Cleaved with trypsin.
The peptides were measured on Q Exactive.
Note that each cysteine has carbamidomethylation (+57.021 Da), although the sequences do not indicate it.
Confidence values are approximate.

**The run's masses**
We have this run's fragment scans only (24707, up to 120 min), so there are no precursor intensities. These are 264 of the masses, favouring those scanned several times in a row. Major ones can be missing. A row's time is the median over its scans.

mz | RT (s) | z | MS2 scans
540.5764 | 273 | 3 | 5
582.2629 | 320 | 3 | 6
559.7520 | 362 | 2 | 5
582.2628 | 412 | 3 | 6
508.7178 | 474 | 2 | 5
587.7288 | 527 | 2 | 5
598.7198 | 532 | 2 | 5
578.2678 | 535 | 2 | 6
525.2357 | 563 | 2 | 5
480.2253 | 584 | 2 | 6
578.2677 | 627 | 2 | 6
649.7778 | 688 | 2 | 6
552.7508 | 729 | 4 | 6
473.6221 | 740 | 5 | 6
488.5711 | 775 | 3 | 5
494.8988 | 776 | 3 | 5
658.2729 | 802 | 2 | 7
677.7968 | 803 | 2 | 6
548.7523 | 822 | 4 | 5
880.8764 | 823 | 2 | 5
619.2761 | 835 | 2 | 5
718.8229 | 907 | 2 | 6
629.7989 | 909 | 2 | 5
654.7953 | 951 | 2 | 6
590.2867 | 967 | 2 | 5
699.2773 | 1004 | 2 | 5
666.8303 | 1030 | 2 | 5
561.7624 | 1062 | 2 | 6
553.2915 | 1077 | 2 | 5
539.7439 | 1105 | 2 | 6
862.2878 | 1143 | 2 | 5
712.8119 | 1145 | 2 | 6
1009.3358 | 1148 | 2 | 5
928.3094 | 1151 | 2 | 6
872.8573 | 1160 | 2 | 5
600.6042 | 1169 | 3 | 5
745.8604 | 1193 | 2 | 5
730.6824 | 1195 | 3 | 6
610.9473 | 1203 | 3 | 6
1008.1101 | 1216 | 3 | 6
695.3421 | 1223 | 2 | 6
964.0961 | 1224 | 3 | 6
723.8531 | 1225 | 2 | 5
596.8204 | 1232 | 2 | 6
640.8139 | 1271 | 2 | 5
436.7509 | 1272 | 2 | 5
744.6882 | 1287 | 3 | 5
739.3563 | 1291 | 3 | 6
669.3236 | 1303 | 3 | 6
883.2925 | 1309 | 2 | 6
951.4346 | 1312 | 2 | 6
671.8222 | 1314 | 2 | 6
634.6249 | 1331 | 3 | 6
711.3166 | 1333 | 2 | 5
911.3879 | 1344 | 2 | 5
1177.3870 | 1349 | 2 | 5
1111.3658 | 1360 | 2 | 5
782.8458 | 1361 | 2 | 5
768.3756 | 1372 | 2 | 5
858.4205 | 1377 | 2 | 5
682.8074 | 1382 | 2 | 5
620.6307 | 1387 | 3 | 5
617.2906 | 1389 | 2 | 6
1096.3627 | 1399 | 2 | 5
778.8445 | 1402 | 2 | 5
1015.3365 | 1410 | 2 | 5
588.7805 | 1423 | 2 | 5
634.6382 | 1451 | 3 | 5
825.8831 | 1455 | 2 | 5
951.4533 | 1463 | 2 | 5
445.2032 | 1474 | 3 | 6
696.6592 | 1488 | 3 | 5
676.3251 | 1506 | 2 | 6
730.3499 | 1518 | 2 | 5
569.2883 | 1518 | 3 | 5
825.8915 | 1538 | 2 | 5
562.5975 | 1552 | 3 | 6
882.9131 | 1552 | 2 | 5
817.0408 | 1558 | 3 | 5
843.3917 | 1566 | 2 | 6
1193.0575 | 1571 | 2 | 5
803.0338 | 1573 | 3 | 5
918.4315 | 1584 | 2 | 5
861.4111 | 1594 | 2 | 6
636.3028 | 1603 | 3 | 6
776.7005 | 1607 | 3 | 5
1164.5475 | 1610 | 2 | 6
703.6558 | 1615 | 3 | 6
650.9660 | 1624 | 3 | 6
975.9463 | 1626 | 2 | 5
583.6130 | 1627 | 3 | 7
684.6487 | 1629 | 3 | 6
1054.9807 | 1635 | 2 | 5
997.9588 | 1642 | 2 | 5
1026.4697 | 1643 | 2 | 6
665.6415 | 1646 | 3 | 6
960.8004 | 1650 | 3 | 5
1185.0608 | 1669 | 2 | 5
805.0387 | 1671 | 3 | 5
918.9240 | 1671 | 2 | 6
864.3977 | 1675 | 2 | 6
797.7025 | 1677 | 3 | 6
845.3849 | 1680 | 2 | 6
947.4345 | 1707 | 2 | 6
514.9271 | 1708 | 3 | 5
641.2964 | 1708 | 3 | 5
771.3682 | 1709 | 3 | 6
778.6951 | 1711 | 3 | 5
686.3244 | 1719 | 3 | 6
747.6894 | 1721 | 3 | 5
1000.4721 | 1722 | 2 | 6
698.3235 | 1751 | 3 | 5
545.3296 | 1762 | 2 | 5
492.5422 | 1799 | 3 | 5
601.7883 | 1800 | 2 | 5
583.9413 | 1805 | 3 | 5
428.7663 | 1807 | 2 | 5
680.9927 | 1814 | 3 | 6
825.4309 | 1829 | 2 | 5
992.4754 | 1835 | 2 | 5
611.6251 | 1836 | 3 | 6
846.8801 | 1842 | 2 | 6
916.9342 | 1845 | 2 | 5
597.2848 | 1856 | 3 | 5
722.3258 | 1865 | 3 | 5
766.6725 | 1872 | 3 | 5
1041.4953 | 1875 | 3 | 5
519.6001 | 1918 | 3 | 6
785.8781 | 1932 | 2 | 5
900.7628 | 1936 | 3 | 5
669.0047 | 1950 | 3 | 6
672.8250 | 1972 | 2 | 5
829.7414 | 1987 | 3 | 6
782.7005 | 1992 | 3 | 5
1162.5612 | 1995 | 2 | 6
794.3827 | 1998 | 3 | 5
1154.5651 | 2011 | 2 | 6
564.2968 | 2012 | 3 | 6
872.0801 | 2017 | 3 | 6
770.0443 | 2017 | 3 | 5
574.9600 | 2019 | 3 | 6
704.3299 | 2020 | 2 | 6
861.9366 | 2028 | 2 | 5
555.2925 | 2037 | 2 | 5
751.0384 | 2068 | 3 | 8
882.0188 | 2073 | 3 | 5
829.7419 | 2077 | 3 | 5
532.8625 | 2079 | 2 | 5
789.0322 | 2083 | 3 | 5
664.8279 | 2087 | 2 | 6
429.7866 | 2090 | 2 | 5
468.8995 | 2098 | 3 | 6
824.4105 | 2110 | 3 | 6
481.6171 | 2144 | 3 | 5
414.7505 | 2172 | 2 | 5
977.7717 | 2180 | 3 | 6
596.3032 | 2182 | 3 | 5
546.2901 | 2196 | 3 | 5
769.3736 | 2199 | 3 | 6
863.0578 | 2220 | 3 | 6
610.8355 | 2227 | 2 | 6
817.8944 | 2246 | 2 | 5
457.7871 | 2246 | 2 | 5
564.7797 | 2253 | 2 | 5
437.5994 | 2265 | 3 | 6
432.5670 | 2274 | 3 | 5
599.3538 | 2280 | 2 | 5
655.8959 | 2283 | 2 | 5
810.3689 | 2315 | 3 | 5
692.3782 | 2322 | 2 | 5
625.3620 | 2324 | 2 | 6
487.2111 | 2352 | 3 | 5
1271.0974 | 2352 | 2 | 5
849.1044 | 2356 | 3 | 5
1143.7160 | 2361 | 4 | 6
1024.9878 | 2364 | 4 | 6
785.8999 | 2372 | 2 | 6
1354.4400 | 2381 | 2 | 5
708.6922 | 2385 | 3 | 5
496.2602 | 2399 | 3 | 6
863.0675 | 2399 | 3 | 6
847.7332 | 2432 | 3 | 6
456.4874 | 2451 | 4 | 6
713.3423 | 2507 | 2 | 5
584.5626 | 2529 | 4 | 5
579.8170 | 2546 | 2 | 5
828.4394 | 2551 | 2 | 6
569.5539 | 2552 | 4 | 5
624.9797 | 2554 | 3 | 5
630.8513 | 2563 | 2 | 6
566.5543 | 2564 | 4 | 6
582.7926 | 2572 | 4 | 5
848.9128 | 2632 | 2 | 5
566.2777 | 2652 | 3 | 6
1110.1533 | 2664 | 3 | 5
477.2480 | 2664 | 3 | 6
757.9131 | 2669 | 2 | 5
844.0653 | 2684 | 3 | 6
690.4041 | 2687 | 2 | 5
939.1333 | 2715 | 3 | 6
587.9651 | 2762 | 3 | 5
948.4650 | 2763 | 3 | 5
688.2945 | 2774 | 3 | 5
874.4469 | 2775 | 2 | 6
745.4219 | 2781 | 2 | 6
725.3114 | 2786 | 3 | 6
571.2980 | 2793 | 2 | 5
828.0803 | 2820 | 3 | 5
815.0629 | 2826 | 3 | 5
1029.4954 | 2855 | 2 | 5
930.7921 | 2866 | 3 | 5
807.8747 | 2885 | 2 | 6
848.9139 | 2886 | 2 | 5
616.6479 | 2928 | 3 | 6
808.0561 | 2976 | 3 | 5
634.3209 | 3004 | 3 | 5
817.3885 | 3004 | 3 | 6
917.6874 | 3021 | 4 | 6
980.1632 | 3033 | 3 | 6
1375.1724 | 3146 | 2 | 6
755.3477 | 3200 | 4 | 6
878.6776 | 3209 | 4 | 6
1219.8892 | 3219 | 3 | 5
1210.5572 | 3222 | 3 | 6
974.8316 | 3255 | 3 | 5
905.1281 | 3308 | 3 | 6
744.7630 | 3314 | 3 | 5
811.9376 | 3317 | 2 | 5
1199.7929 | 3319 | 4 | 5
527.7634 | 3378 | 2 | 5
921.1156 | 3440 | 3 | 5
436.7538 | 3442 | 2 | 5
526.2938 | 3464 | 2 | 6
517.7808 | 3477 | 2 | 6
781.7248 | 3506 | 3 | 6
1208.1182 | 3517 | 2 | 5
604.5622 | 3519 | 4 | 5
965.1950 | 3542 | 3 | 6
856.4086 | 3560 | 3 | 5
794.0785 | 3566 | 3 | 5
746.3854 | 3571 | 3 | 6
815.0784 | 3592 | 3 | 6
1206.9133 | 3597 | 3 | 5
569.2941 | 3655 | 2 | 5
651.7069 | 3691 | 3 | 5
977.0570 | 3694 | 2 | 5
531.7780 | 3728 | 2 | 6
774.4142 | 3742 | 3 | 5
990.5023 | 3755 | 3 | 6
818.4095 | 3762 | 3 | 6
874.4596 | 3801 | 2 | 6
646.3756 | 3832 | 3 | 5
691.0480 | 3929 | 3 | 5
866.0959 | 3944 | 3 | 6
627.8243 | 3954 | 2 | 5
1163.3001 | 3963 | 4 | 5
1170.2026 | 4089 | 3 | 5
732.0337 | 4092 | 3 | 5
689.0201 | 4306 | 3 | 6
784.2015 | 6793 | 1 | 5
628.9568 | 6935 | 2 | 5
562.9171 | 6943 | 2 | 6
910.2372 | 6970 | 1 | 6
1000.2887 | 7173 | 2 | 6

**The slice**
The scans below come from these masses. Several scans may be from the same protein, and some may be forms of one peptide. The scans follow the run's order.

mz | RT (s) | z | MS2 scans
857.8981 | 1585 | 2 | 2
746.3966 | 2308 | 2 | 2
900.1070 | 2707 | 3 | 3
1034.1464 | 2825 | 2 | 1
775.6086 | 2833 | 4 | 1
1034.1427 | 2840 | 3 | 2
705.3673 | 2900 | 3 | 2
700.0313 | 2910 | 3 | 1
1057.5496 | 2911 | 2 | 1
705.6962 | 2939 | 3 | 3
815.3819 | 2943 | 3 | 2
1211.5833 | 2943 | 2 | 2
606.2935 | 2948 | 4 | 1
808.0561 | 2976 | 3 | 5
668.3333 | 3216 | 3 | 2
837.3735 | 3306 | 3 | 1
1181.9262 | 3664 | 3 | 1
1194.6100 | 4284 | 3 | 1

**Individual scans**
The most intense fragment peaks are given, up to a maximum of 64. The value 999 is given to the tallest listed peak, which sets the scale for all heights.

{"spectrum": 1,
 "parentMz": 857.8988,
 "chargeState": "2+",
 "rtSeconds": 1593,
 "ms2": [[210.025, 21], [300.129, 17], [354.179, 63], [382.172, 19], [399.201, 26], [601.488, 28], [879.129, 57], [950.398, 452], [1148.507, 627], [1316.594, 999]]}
Call: VGGNAPAPTPDCCTGLK 60% or other 40%
What each peak is: 1316.594 y12 | 1148.507 y10 | 950.398 y8 | 354.179 internal NAPA | 399.201 b5 | 382.172 b5-NH3 | 300.129 internal GGNA

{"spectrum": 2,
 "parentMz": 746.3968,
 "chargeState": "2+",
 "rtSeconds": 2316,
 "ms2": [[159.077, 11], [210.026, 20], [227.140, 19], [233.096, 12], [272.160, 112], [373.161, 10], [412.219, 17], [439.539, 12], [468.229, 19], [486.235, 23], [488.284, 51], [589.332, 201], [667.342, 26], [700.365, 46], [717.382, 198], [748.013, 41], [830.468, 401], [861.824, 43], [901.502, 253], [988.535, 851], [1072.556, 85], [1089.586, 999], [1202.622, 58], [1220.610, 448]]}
Call: SAIMTSALQTNNLK 99%
What each peak is: 1089.586 y10 | 988.535 y9 | 1220.610 y11 | 830.468 y7 | 901.502 y8 | 589.332 y5 | 717.382 y6 | 272.160 b3 | 1072.556 y10-NH3 | 1202.622 y11-H2O | 488.284 y4 | 700.365 y6-NH3 | 486.235 b5-H2O | 233.096 internal MT | 159.077 b2

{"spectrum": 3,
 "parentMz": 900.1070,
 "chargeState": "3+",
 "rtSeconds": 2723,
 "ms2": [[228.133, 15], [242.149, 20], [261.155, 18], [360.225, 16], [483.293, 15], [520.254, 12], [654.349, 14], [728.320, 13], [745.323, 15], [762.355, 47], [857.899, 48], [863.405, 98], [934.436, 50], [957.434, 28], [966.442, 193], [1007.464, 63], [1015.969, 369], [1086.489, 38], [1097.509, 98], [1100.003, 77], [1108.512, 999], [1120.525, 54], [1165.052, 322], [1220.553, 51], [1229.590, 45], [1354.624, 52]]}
Call: AAVQLWVSERPSYNYATNQCVGGK 90%
What each peak is: 1108.512 y19^2+ | 1165.052 y20^2+ | 863.405 y8 | 1097.509 y10 | 1100.003 y19-NH3^2+ | 1220.553 y21-NH3^2+ | 934.436 y9 | 857.899 y15^2+ | 762.355 y7 | 957.434 y17-NH3^2+ | 242.149 b3 | 261.155 y3 | 360.225 y4 | 228.133 internal VQ | 745.323 y7-NH3 | 483.293 b5 | 654.349 b12-NH3^2+ | 520.254 y5

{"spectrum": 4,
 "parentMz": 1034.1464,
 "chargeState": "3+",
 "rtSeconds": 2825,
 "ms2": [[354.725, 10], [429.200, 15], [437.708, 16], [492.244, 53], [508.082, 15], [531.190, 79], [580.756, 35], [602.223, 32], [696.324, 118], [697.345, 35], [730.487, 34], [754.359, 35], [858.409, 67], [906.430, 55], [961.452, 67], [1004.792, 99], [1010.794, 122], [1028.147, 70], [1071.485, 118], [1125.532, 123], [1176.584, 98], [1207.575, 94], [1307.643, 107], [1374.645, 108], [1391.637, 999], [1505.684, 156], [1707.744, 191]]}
Call: APGTCDFTGVATITTTNPSHGTCLFSSNGK at M+1 90%
What each peak is: 1391.637 y13 | 1707.744 y16 | 1505.684 y14 | 1125.532 y22^2+ | 696.324 y13^2+ | 1374.645 b14-H2O | 1207.575 y11 | 531.190 internal PGTCD | 1028.147 precursor-NH3^3+ | 961.452 y18^2+ | 492.244 y5 | 602.223 b6

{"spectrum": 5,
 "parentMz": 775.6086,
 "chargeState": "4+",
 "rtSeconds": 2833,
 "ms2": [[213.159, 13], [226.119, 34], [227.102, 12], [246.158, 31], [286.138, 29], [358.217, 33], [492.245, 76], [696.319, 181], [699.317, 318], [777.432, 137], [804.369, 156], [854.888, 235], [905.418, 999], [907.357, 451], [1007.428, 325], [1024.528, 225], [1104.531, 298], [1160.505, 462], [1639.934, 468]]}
Call: APGTCDFTGVATITTTNPSHGTCLFSSNGK 60% or other 40%
What each peak is: 1160.505 b12-H2O | 907.357 b9 | 696.319 y13^2+ | 492.245 y5 | 226.119 b3

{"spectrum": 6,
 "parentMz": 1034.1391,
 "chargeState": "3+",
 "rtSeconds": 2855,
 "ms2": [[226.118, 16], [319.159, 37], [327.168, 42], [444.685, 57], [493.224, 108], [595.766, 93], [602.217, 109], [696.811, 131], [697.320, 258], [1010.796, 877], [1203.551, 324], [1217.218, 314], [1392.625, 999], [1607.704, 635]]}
Call: APGTCDFTGVATITTTNPSHGTCLFSSN[Deamidated]GK 85% or other 15%
What each peak is: 1392.625 b14 | 1607.704 y15 | 696.811 y13^2+ | 602.217 b6 | 493.224 y5 | 595.766 y11-H2O^2+ | 327.168 b4 | 319.159 y3 | 226.118 b3

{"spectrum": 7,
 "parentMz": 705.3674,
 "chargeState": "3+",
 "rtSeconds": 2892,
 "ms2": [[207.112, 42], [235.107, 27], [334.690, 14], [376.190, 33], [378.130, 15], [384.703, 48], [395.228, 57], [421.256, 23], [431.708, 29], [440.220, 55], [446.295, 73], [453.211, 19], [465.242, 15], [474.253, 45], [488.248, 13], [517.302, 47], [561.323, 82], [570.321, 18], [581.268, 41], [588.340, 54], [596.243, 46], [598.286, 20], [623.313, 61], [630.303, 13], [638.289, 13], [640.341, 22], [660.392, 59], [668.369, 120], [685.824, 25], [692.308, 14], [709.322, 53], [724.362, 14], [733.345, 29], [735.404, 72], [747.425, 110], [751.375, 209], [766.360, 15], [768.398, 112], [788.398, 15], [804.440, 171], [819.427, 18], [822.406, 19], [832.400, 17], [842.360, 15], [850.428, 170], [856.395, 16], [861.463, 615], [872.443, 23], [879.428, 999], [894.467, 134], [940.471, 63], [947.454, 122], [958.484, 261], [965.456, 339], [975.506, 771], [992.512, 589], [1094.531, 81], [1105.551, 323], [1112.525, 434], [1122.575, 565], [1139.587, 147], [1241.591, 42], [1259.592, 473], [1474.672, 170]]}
Call: GLLHSDQQLFNGGSVDSIVK 99%
What each peak is: 879.428 b8 | 975.506 y10 | 861.463 y9 | 992.512 b9 | 1122.575 y11 | 1105.551 y11-NH3 | 958.484 y10-NH3 | 751.375 b7 | 804.440 y8 | 1139.587 b10 | 747.425 y7 | 561.323 y5 | 446.295 y4 | 623.313 b6 | 660.392 y6 | 440.220 b8^2+ | 376.190 b7^2+ | 431.708 b8-NH3^2+ | 421.256 b4 | 453.211 internal LHSD | 488.248 b9-NH3^2+

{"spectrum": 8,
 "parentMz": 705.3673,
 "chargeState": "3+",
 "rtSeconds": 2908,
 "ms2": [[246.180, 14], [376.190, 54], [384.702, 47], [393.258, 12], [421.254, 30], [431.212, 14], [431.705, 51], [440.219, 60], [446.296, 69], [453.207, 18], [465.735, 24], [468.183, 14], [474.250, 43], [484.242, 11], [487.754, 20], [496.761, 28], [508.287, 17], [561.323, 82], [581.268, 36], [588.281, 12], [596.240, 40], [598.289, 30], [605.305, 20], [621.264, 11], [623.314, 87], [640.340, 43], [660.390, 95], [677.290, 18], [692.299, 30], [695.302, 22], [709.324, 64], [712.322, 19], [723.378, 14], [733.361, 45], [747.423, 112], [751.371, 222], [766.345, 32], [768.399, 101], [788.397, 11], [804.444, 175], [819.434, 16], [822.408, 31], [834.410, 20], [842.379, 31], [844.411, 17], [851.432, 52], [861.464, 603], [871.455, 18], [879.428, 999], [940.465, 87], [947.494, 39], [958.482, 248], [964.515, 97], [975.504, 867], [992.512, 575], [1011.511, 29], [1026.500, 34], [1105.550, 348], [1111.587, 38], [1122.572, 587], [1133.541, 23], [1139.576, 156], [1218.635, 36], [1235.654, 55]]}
The same precursor as scan 7 and at about the same time. Recurring here: that scan's y4, y5, y6, y7, y8, y9, y10 and y11.
Call: GLLHSDQQLFNGGSVDSIVK 99%
What each peak is: 879.428 b8 | 975.504 y10 | 861.464 y9 | 1122.572 y11 | 992.512 b9 | 1105.550 y11-NH3 | 958.482 y10-NH3 | 751.371 b7 | 804.444 y8 | 1139.576 b10 | 747.423 y7 | 964.515 a9 | 660.390 y6 | 623.314 b6 | 561.323 y5 | 446.296 y4 | 440.219 b8^2+ | 1235.654 y12 | 376.190 b7^2+ | 851.432 a8 | 431.705 b8-NH3^2+ | 733.361 b7-H2O | 1111.587 a10 | 1218.635 y12-NH3 | 421.254 b4 | 496.761 b9^2+ | 605.305 b6-H2O | 487.754 b9-H2O^2+ | 453.207 internal LHSD | 508.287 b5 | 723.378 a7 | 431.212 b8-H2O^2+ | 468.183 internal HSDQ | 246.180 y2 | 393.258 a4

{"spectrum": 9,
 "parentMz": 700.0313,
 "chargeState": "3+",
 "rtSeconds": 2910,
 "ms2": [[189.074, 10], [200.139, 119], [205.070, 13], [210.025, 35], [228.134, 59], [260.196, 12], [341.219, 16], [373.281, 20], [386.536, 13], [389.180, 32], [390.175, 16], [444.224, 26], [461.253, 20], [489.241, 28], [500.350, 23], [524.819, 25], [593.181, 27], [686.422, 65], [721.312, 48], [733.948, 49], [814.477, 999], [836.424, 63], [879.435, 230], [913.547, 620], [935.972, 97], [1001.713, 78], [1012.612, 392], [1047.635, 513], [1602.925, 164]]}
Call: NIISGTSMSCPHAAGVAALLK 90%
What each peak is: 1047.635 y11 | 879.435 y18^2+ | 200.139 a2 | 935.972 y19^2+ | 228.134 b2 | 373.281 y3 | 341.219 b3 | 260.196 y2

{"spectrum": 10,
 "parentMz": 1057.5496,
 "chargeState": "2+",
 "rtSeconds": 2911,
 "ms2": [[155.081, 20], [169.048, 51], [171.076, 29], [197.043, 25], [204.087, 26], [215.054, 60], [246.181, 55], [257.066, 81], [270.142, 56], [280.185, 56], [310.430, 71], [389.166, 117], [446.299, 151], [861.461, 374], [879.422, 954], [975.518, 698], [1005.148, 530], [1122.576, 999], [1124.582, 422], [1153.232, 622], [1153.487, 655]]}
Same neutral mass as scan 7, in a different charge state and at about the same time. The peaks in common include scan 7's b8, y4, y9, y10 and y11.
Call: GLLHSDQQLFNGGSVDSIVK 90%
What each peak is: 1122.576 y11 | 879.422 b8 | 975.518 y10 | 861.461 y9 | 446.299 y4 | 389.166 internal SVDS | 246.181 y2

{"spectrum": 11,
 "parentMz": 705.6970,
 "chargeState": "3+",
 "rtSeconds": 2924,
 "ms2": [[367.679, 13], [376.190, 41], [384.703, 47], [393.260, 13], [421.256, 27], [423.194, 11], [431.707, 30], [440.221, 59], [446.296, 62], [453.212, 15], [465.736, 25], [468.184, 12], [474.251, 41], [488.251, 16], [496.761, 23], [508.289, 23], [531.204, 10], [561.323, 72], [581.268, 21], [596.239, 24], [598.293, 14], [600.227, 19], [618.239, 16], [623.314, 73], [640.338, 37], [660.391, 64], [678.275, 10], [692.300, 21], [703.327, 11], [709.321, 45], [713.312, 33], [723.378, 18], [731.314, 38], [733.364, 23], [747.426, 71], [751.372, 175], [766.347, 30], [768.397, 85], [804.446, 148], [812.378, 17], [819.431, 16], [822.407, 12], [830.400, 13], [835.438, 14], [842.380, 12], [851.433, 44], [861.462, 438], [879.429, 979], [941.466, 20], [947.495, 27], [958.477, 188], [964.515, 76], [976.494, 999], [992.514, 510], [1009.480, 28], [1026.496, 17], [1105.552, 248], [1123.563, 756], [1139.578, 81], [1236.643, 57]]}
Against scan 10, this peptide measures about 0.98 Da heavier. Shared peaks include scan 10's b8, y4 and y9. Shifted by that mass: that scan's y10 to 976.494, y11 to 1123.563.
Call: GLLHSDQQLFN[Deamidated]GGSVDSIVK 99%
What each peak is: 976.494 y10 | 879.429 b8 | 1123.563 y11 | 992.514 b9 | 861.462 y9 | 1105.552 y11-H2O | 958.477 y10-H2O | 751.372 b7 | 804.446 y8 | 1139.578 b10 | 964.515 a9 | 623.314 b6 | 561.323 y5 | 747.426 y7 | 660.391 y6 | 446.296 y4 | 440.221 b8^2+ | 1236.643 y12 | 851.433 a8 | 376.190 b7^2+ | 431.707 b8-NH3^2+ | 421.256 b4 | 733.364 b7-H2O | 496.761 b9^2+ | 508.289 b5 | 723.378 a7 | 488.251 b9-NH3^2+ | 453.212 internal LHSD | 367.679 b7-NH3^2+ | 393.260 a4 | 468.184 internal HSDQ

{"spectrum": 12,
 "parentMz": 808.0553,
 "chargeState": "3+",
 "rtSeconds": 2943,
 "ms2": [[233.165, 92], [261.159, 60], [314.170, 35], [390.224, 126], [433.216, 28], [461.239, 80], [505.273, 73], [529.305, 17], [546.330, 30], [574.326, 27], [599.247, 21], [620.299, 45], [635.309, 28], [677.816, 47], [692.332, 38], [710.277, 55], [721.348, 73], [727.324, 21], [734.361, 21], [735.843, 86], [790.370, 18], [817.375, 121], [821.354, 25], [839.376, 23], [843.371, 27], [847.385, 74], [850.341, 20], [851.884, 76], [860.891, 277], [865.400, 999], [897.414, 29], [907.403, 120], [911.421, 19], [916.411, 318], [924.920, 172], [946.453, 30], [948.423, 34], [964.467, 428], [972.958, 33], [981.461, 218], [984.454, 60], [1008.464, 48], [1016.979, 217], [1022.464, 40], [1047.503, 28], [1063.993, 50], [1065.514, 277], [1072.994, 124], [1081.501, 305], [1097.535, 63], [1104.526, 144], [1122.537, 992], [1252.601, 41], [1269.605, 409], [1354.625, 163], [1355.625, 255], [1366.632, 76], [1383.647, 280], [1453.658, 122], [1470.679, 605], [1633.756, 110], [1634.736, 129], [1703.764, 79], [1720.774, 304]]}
Call: FLEALQSYSNFGTVGSTDDSKR 99%
What each peak is: 865.400 y8 | 1122.537 y11 | 1470.679 y14 | 964.467 y9 | 1269.605 y12 | 916.411 y17-NH3^2+ | 1081.501 y20^2+ | 1720.774 y16 | 1383.647 y13 | 860.891 y16^2+ | 1065.514 y10 | 981.461 y18^2+ | 1016.979 y19^2+ | 924.920 y17^2+ | 1104.526 y11-H2O | 1072.994 y20-NH3^2+ | 1453.658 y14-NH3 | 817.375 y15^2+ | 1633.756 y15 | 233.165 a2 | 735.843 y14^2+ | 461.239 b4 | 1366.632 y13-NH3 | 851.884 y16-H2O^2+ | 847.385 y8-H2O | 505.273 y4 | 721.348 y6 | 261.159 b2 | 1008.464 y19-NH3^2+ | 620.299 y5 | 692.332 y13^2+ | 314.170 internal LEA | 972.958 y18-NH3^2+ | 946.453 y9-H2O | 546.330 a5 | 1047.503 y10-H2O | 635.309 y12^2+ | 574.326 b5 | 727.324 y14-NH3^2+ | 790.370 y7-H2O
Looks chimeric with: LM[Oxidation]PCLSYLMGGSNR (2+, m/z 807.87): 433.216 y4 | 734.361 y7 | 984.454 y9 | 1097.535 y10 | 1354.625 y12

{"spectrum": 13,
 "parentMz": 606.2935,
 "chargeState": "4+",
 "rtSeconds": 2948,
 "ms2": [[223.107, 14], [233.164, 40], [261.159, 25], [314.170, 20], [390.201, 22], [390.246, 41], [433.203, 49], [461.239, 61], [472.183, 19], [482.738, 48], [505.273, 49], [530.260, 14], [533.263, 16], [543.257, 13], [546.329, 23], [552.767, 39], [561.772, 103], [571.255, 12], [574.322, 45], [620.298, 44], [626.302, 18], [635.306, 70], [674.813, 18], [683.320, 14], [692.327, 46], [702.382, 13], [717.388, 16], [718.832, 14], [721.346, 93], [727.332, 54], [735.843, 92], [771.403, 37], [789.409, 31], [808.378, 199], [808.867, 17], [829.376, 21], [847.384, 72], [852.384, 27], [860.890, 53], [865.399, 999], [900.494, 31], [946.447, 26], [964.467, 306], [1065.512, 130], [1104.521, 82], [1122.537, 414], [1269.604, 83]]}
The same neutral mass as scan 12, in a different charge state and at about the same time. Shared peaks include that scan's y9, y10, y11, y12, y12^2+, y13^2+, y14^2+ and y16^2+.
Call: FLEALQSYSNFGTVGSTDDSKR 99%
What each peak is: 865.399 y8 | 1122.537 y11 | 964.467 y9 | 808.378 y7 | 1065.512 y10 | 561.772 y11^2+ | 721.346 y6 | 735.843 y14^2+ | 1269.604 y12 | 1104.521 y11-H2O | 847.384 y8-H2O | 635.306 y12^2+ | 461.239 b4 | 727.332 y14-NH3^2+ | 860.890 y16^2+ | 433.203 y8^2+ | 505.273 y4 | 482.738 y9^2+ | 692.327 y13^2+ | 574.322 b5 | 620.298 y5 | 390.246 y3 | 233.164 a2 | 552.767 y11-H2O^2+ | 771.403 b7-H2O | 789.409 b7 | 852.384 y16-NH3^2+ | 261.159 b2 | 546.329 a5 | 390.201 b3 | 314.170 internal LEA | 626.302 y12-H2O^2+ | 808.867 y15-NH3^2+ | 533.263 y10^2+ | 683.320 y13-H2O^2+ | 702.382 b6

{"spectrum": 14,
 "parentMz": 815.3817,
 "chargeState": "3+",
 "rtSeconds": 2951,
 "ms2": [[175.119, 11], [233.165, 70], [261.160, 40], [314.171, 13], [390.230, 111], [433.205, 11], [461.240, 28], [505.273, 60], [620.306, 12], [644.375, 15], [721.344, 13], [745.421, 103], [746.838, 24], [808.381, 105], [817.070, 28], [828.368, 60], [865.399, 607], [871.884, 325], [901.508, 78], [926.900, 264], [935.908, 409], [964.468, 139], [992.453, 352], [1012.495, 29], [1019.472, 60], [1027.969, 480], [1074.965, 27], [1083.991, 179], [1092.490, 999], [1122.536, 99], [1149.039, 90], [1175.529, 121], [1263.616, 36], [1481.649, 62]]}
Call: no confident match

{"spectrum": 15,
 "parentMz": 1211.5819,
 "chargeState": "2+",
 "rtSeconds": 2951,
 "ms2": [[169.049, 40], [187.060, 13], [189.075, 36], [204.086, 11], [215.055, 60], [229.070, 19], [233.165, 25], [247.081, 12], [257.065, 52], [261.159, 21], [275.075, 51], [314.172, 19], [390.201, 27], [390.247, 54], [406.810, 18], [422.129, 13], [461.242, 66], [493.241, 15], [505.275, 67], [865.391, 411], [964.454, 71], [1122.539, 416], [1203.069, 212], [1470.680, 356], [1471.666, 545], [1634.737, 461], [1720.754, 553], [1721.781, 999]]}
The same neutral mass as scan 13, at another charge and at about the same time. Shared peaks include that scan's b2, b3, b4, y3, y4, y8, y9 and y11.
Call: FLEALQSYSNFGTVGSTDDSKR 90%
What each peak is: 1720.754 y16 | 1122.539 y11 | 865.391 y8 | 1470.680 y14 | 1203.069 precursor-NH3^2+ | 964.454 y9 | 505.275 y4 | 461.242 b4 | 390.247 y3 | 390.201 b3 | 233.165 a2 | 261.159 b2 | 314.172 internal LEA

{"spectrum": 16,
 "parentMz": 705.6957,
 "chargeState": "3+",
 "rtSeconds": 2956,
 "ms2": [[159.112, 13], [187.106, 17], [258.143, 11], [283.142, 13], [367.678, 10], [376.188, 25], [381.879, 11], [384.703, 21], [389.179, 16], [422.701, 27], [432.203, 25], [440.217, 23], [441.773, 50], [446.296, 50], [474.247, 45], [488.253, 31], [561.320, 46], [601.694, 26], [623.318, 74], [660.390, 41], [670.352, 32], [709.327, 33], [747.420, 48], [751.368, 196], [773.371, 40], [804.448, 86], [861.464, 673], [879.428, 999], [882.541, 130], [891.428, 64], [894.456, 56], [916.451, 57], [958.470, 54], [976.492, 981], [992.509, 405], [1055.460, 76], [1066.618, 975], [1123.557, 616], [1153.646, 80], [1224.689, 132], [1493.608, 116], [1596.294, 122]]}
Same precursor as scan 11. Recurring here: scan 11's y4, y5, y6, y7, y8, y9, y10 and y11.
Call: GLLHSDQQLFN[Deamidated]GGSVDSIVK 99%
What each peak is: 879.428 b8 | 976.492 y10 | 861.464 y9 | 1123.557 y11 | 992.509 b9 | 751.368 b7 | 804.448 y8 | 623.318 b6 | 916.451 y17^2+ | 958.470 y10-H2O | 446.296 y4 | 747.420 y7 | 561.320 y5 | 660.390 y6 | 488.253 b9-NH3^2+ | 376.188 b7^2+ | 440.217 b8^2+ | 187.106 internal SV | 159.112 internal SV-CO | 367.678 b7-NH3^2+

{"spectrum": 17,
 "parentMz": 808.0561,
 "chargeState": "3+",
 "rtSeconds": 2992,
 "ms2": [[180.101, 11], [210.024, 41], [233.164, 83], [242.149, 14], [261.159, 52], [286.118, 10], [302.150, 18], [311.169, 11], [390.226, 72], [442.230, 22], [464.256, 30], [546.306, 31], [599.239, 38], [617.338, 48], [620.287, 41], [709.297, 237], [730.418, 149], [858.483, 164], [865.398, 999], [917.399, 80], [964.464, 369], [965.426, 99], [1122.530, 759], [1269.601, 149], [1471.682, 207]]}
The same neutral mass as scan 13, at another charge. The peaks in common include that scan's b2, y8, y9, y11 and y12.
Call: FLEALQSYSNFGTVGSTDDSKR 60% or other 40%
What each peak is: 865.398 y8 | 1122.530 y11 | 964.464 y9 | 1269.601 y12 | 233.164 a2 | 261.159 b2 | 442.230 internal EALQ | 242.149 internal LQ

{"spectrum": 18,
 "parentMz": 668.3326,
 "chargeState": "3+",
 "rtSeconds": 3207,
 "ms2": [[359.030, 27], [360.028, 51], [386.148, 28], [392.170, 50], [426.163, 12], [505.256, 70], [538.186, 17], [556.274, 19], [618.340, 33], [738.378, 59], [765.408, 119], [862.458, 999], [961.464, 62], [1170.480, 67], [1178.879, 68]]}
Call: QAQDLLSPCQPFLLGCR 90%
What each peak is: 862.458 y7 | 765.408 y6 | 505.256 y4 | 738.378 b7-H2O | 392.170 y3 | 618.340 y5 | 386.148 internal PCQ | 556.274 b5 | 426.163 b4-NH3

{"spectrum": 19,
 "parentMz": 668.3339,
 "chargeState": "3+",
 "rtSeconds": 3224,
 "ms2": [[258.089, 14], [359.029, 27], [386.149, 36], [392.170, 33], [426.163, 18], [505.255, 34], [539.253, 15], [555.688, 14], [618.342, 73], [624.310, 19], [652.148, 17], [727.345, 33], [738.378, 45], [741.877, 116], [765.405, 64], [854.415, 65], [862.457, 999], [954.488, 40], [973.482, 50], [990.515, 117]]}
Same precursor as scan 18 and at about the same time. Shared peaks include that scan's y3, y4, y5, y6 and y7.
Call: QAQDLLSPCQPFLLGCR 90%
What each peak is: 862.457 y7 | 990.515 y8 | 618.342 y5 | 765.405 y6 | 973.482 y8-NH3 | 738.378 b7-H2O | 386.149 internal PCQ | 505.255 y4 | 392.170 y3 | 426.163 b4-NH3 | 258.089 internal PC

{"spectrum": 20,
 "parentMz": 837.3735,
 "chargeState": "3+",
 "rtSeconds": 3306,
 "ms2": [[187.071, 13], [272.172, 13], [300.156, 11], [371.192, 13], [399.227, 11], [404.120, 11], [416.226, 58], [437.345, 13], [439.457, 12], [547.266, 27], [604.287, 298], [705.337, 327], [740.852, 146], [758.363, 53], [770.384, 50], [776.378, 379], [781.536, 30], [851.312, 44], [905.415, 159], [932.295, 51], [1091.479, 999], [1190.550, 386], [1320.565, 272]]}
Call: VGLEAWNFCNEVGEEATGMGSPR 99%
What each peak is: 1091.479 y11 | 1190.550 y12 | 776.378 y8 | 705.337 y7 | 604.287 y6 | 1320.565 b11 | 905.415 y9 | 416.226 y4 | 758.363 y8-H2O | 770.384 b7 | 547.266 y5 | 371.192 internal GLEA | 272.172 y2 | 187.071 internal GE | 399.227 b4 | 300.156 internal GLE

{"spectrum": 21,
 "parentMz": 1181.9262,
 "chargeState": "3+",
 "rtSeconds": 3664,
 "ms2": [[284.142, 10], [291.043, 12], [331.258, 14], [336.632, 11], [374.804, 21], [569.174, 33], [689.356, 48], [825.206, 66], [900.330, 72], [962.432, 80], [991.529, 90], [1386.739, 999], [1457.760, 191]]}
Call: GILVSCSAGNAGPNQFSLANQAPWITTVGAGTIDR 60% or other 40%
What each peak is: 1386.739 y13 | 1457.760 y14 | 689.356 y7 | 284.142 internal PW

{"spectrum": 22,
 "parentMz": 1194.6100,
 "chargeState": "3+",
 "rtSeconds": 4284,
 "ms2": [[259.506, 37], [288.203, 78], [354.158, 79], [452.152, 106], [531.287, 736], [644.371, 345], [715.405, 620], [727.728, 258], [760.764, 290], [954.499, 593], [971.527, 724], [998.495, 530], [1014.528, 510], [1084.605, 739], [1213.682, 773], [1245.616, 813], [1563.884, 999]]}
Call: no reliable match

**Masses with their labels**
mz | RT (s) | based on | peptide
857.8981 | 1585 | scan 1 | VGGNAPAPTPDCCTGLK (uncertain)
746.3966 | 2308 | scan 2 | SAIMTSALQTNNLK
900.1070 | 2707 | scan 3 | AAVQLWVSERPSYNYATNQCVGGK
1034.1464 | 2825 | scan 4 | APGTCDFTGVATITTTNPSHGTCLFSSNGK at M+1
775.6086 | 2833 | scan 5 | APGTCDFTGVATITTTNPSHGTCLFSSNGK (uncertain)
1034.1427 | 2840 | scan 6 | APGTCDFTGVATITTTNPSHGTCLFSSN[Deamidated]GK
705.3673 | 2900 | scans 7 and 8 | GLLHSDQQLFNGGSVDSIVK
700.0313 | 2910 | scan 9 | NIISGTSMSCPHAAGVAALLK
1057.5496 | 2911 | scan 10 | GLLHSDQQLFNGGSVDSIVK
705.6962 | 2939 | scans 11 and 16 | GLLHSDQQLFN[Deamidated]GGSVDSIVK
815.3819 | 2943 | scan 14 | unknown
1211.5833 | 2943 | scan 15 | FLEALQSYSNFGTVGSTDDSKR
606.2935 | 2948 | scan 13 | FLEALQSYSNFGTVGSTDDSKR
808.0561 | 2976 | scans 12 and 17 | FLEALQSYSNFGTVGSTDDSKR
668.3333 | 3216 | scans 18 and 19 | QAQDLLSPCQPFLLGCR
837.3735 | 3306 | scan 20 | VGLEAWNFCNEVGEEATGMGSPR
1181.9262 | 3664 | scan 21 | GILVSCSAGNAGPNQFSLANQAPWITTVGAGTIDR (uncertain)
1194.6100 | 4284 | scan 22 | unknown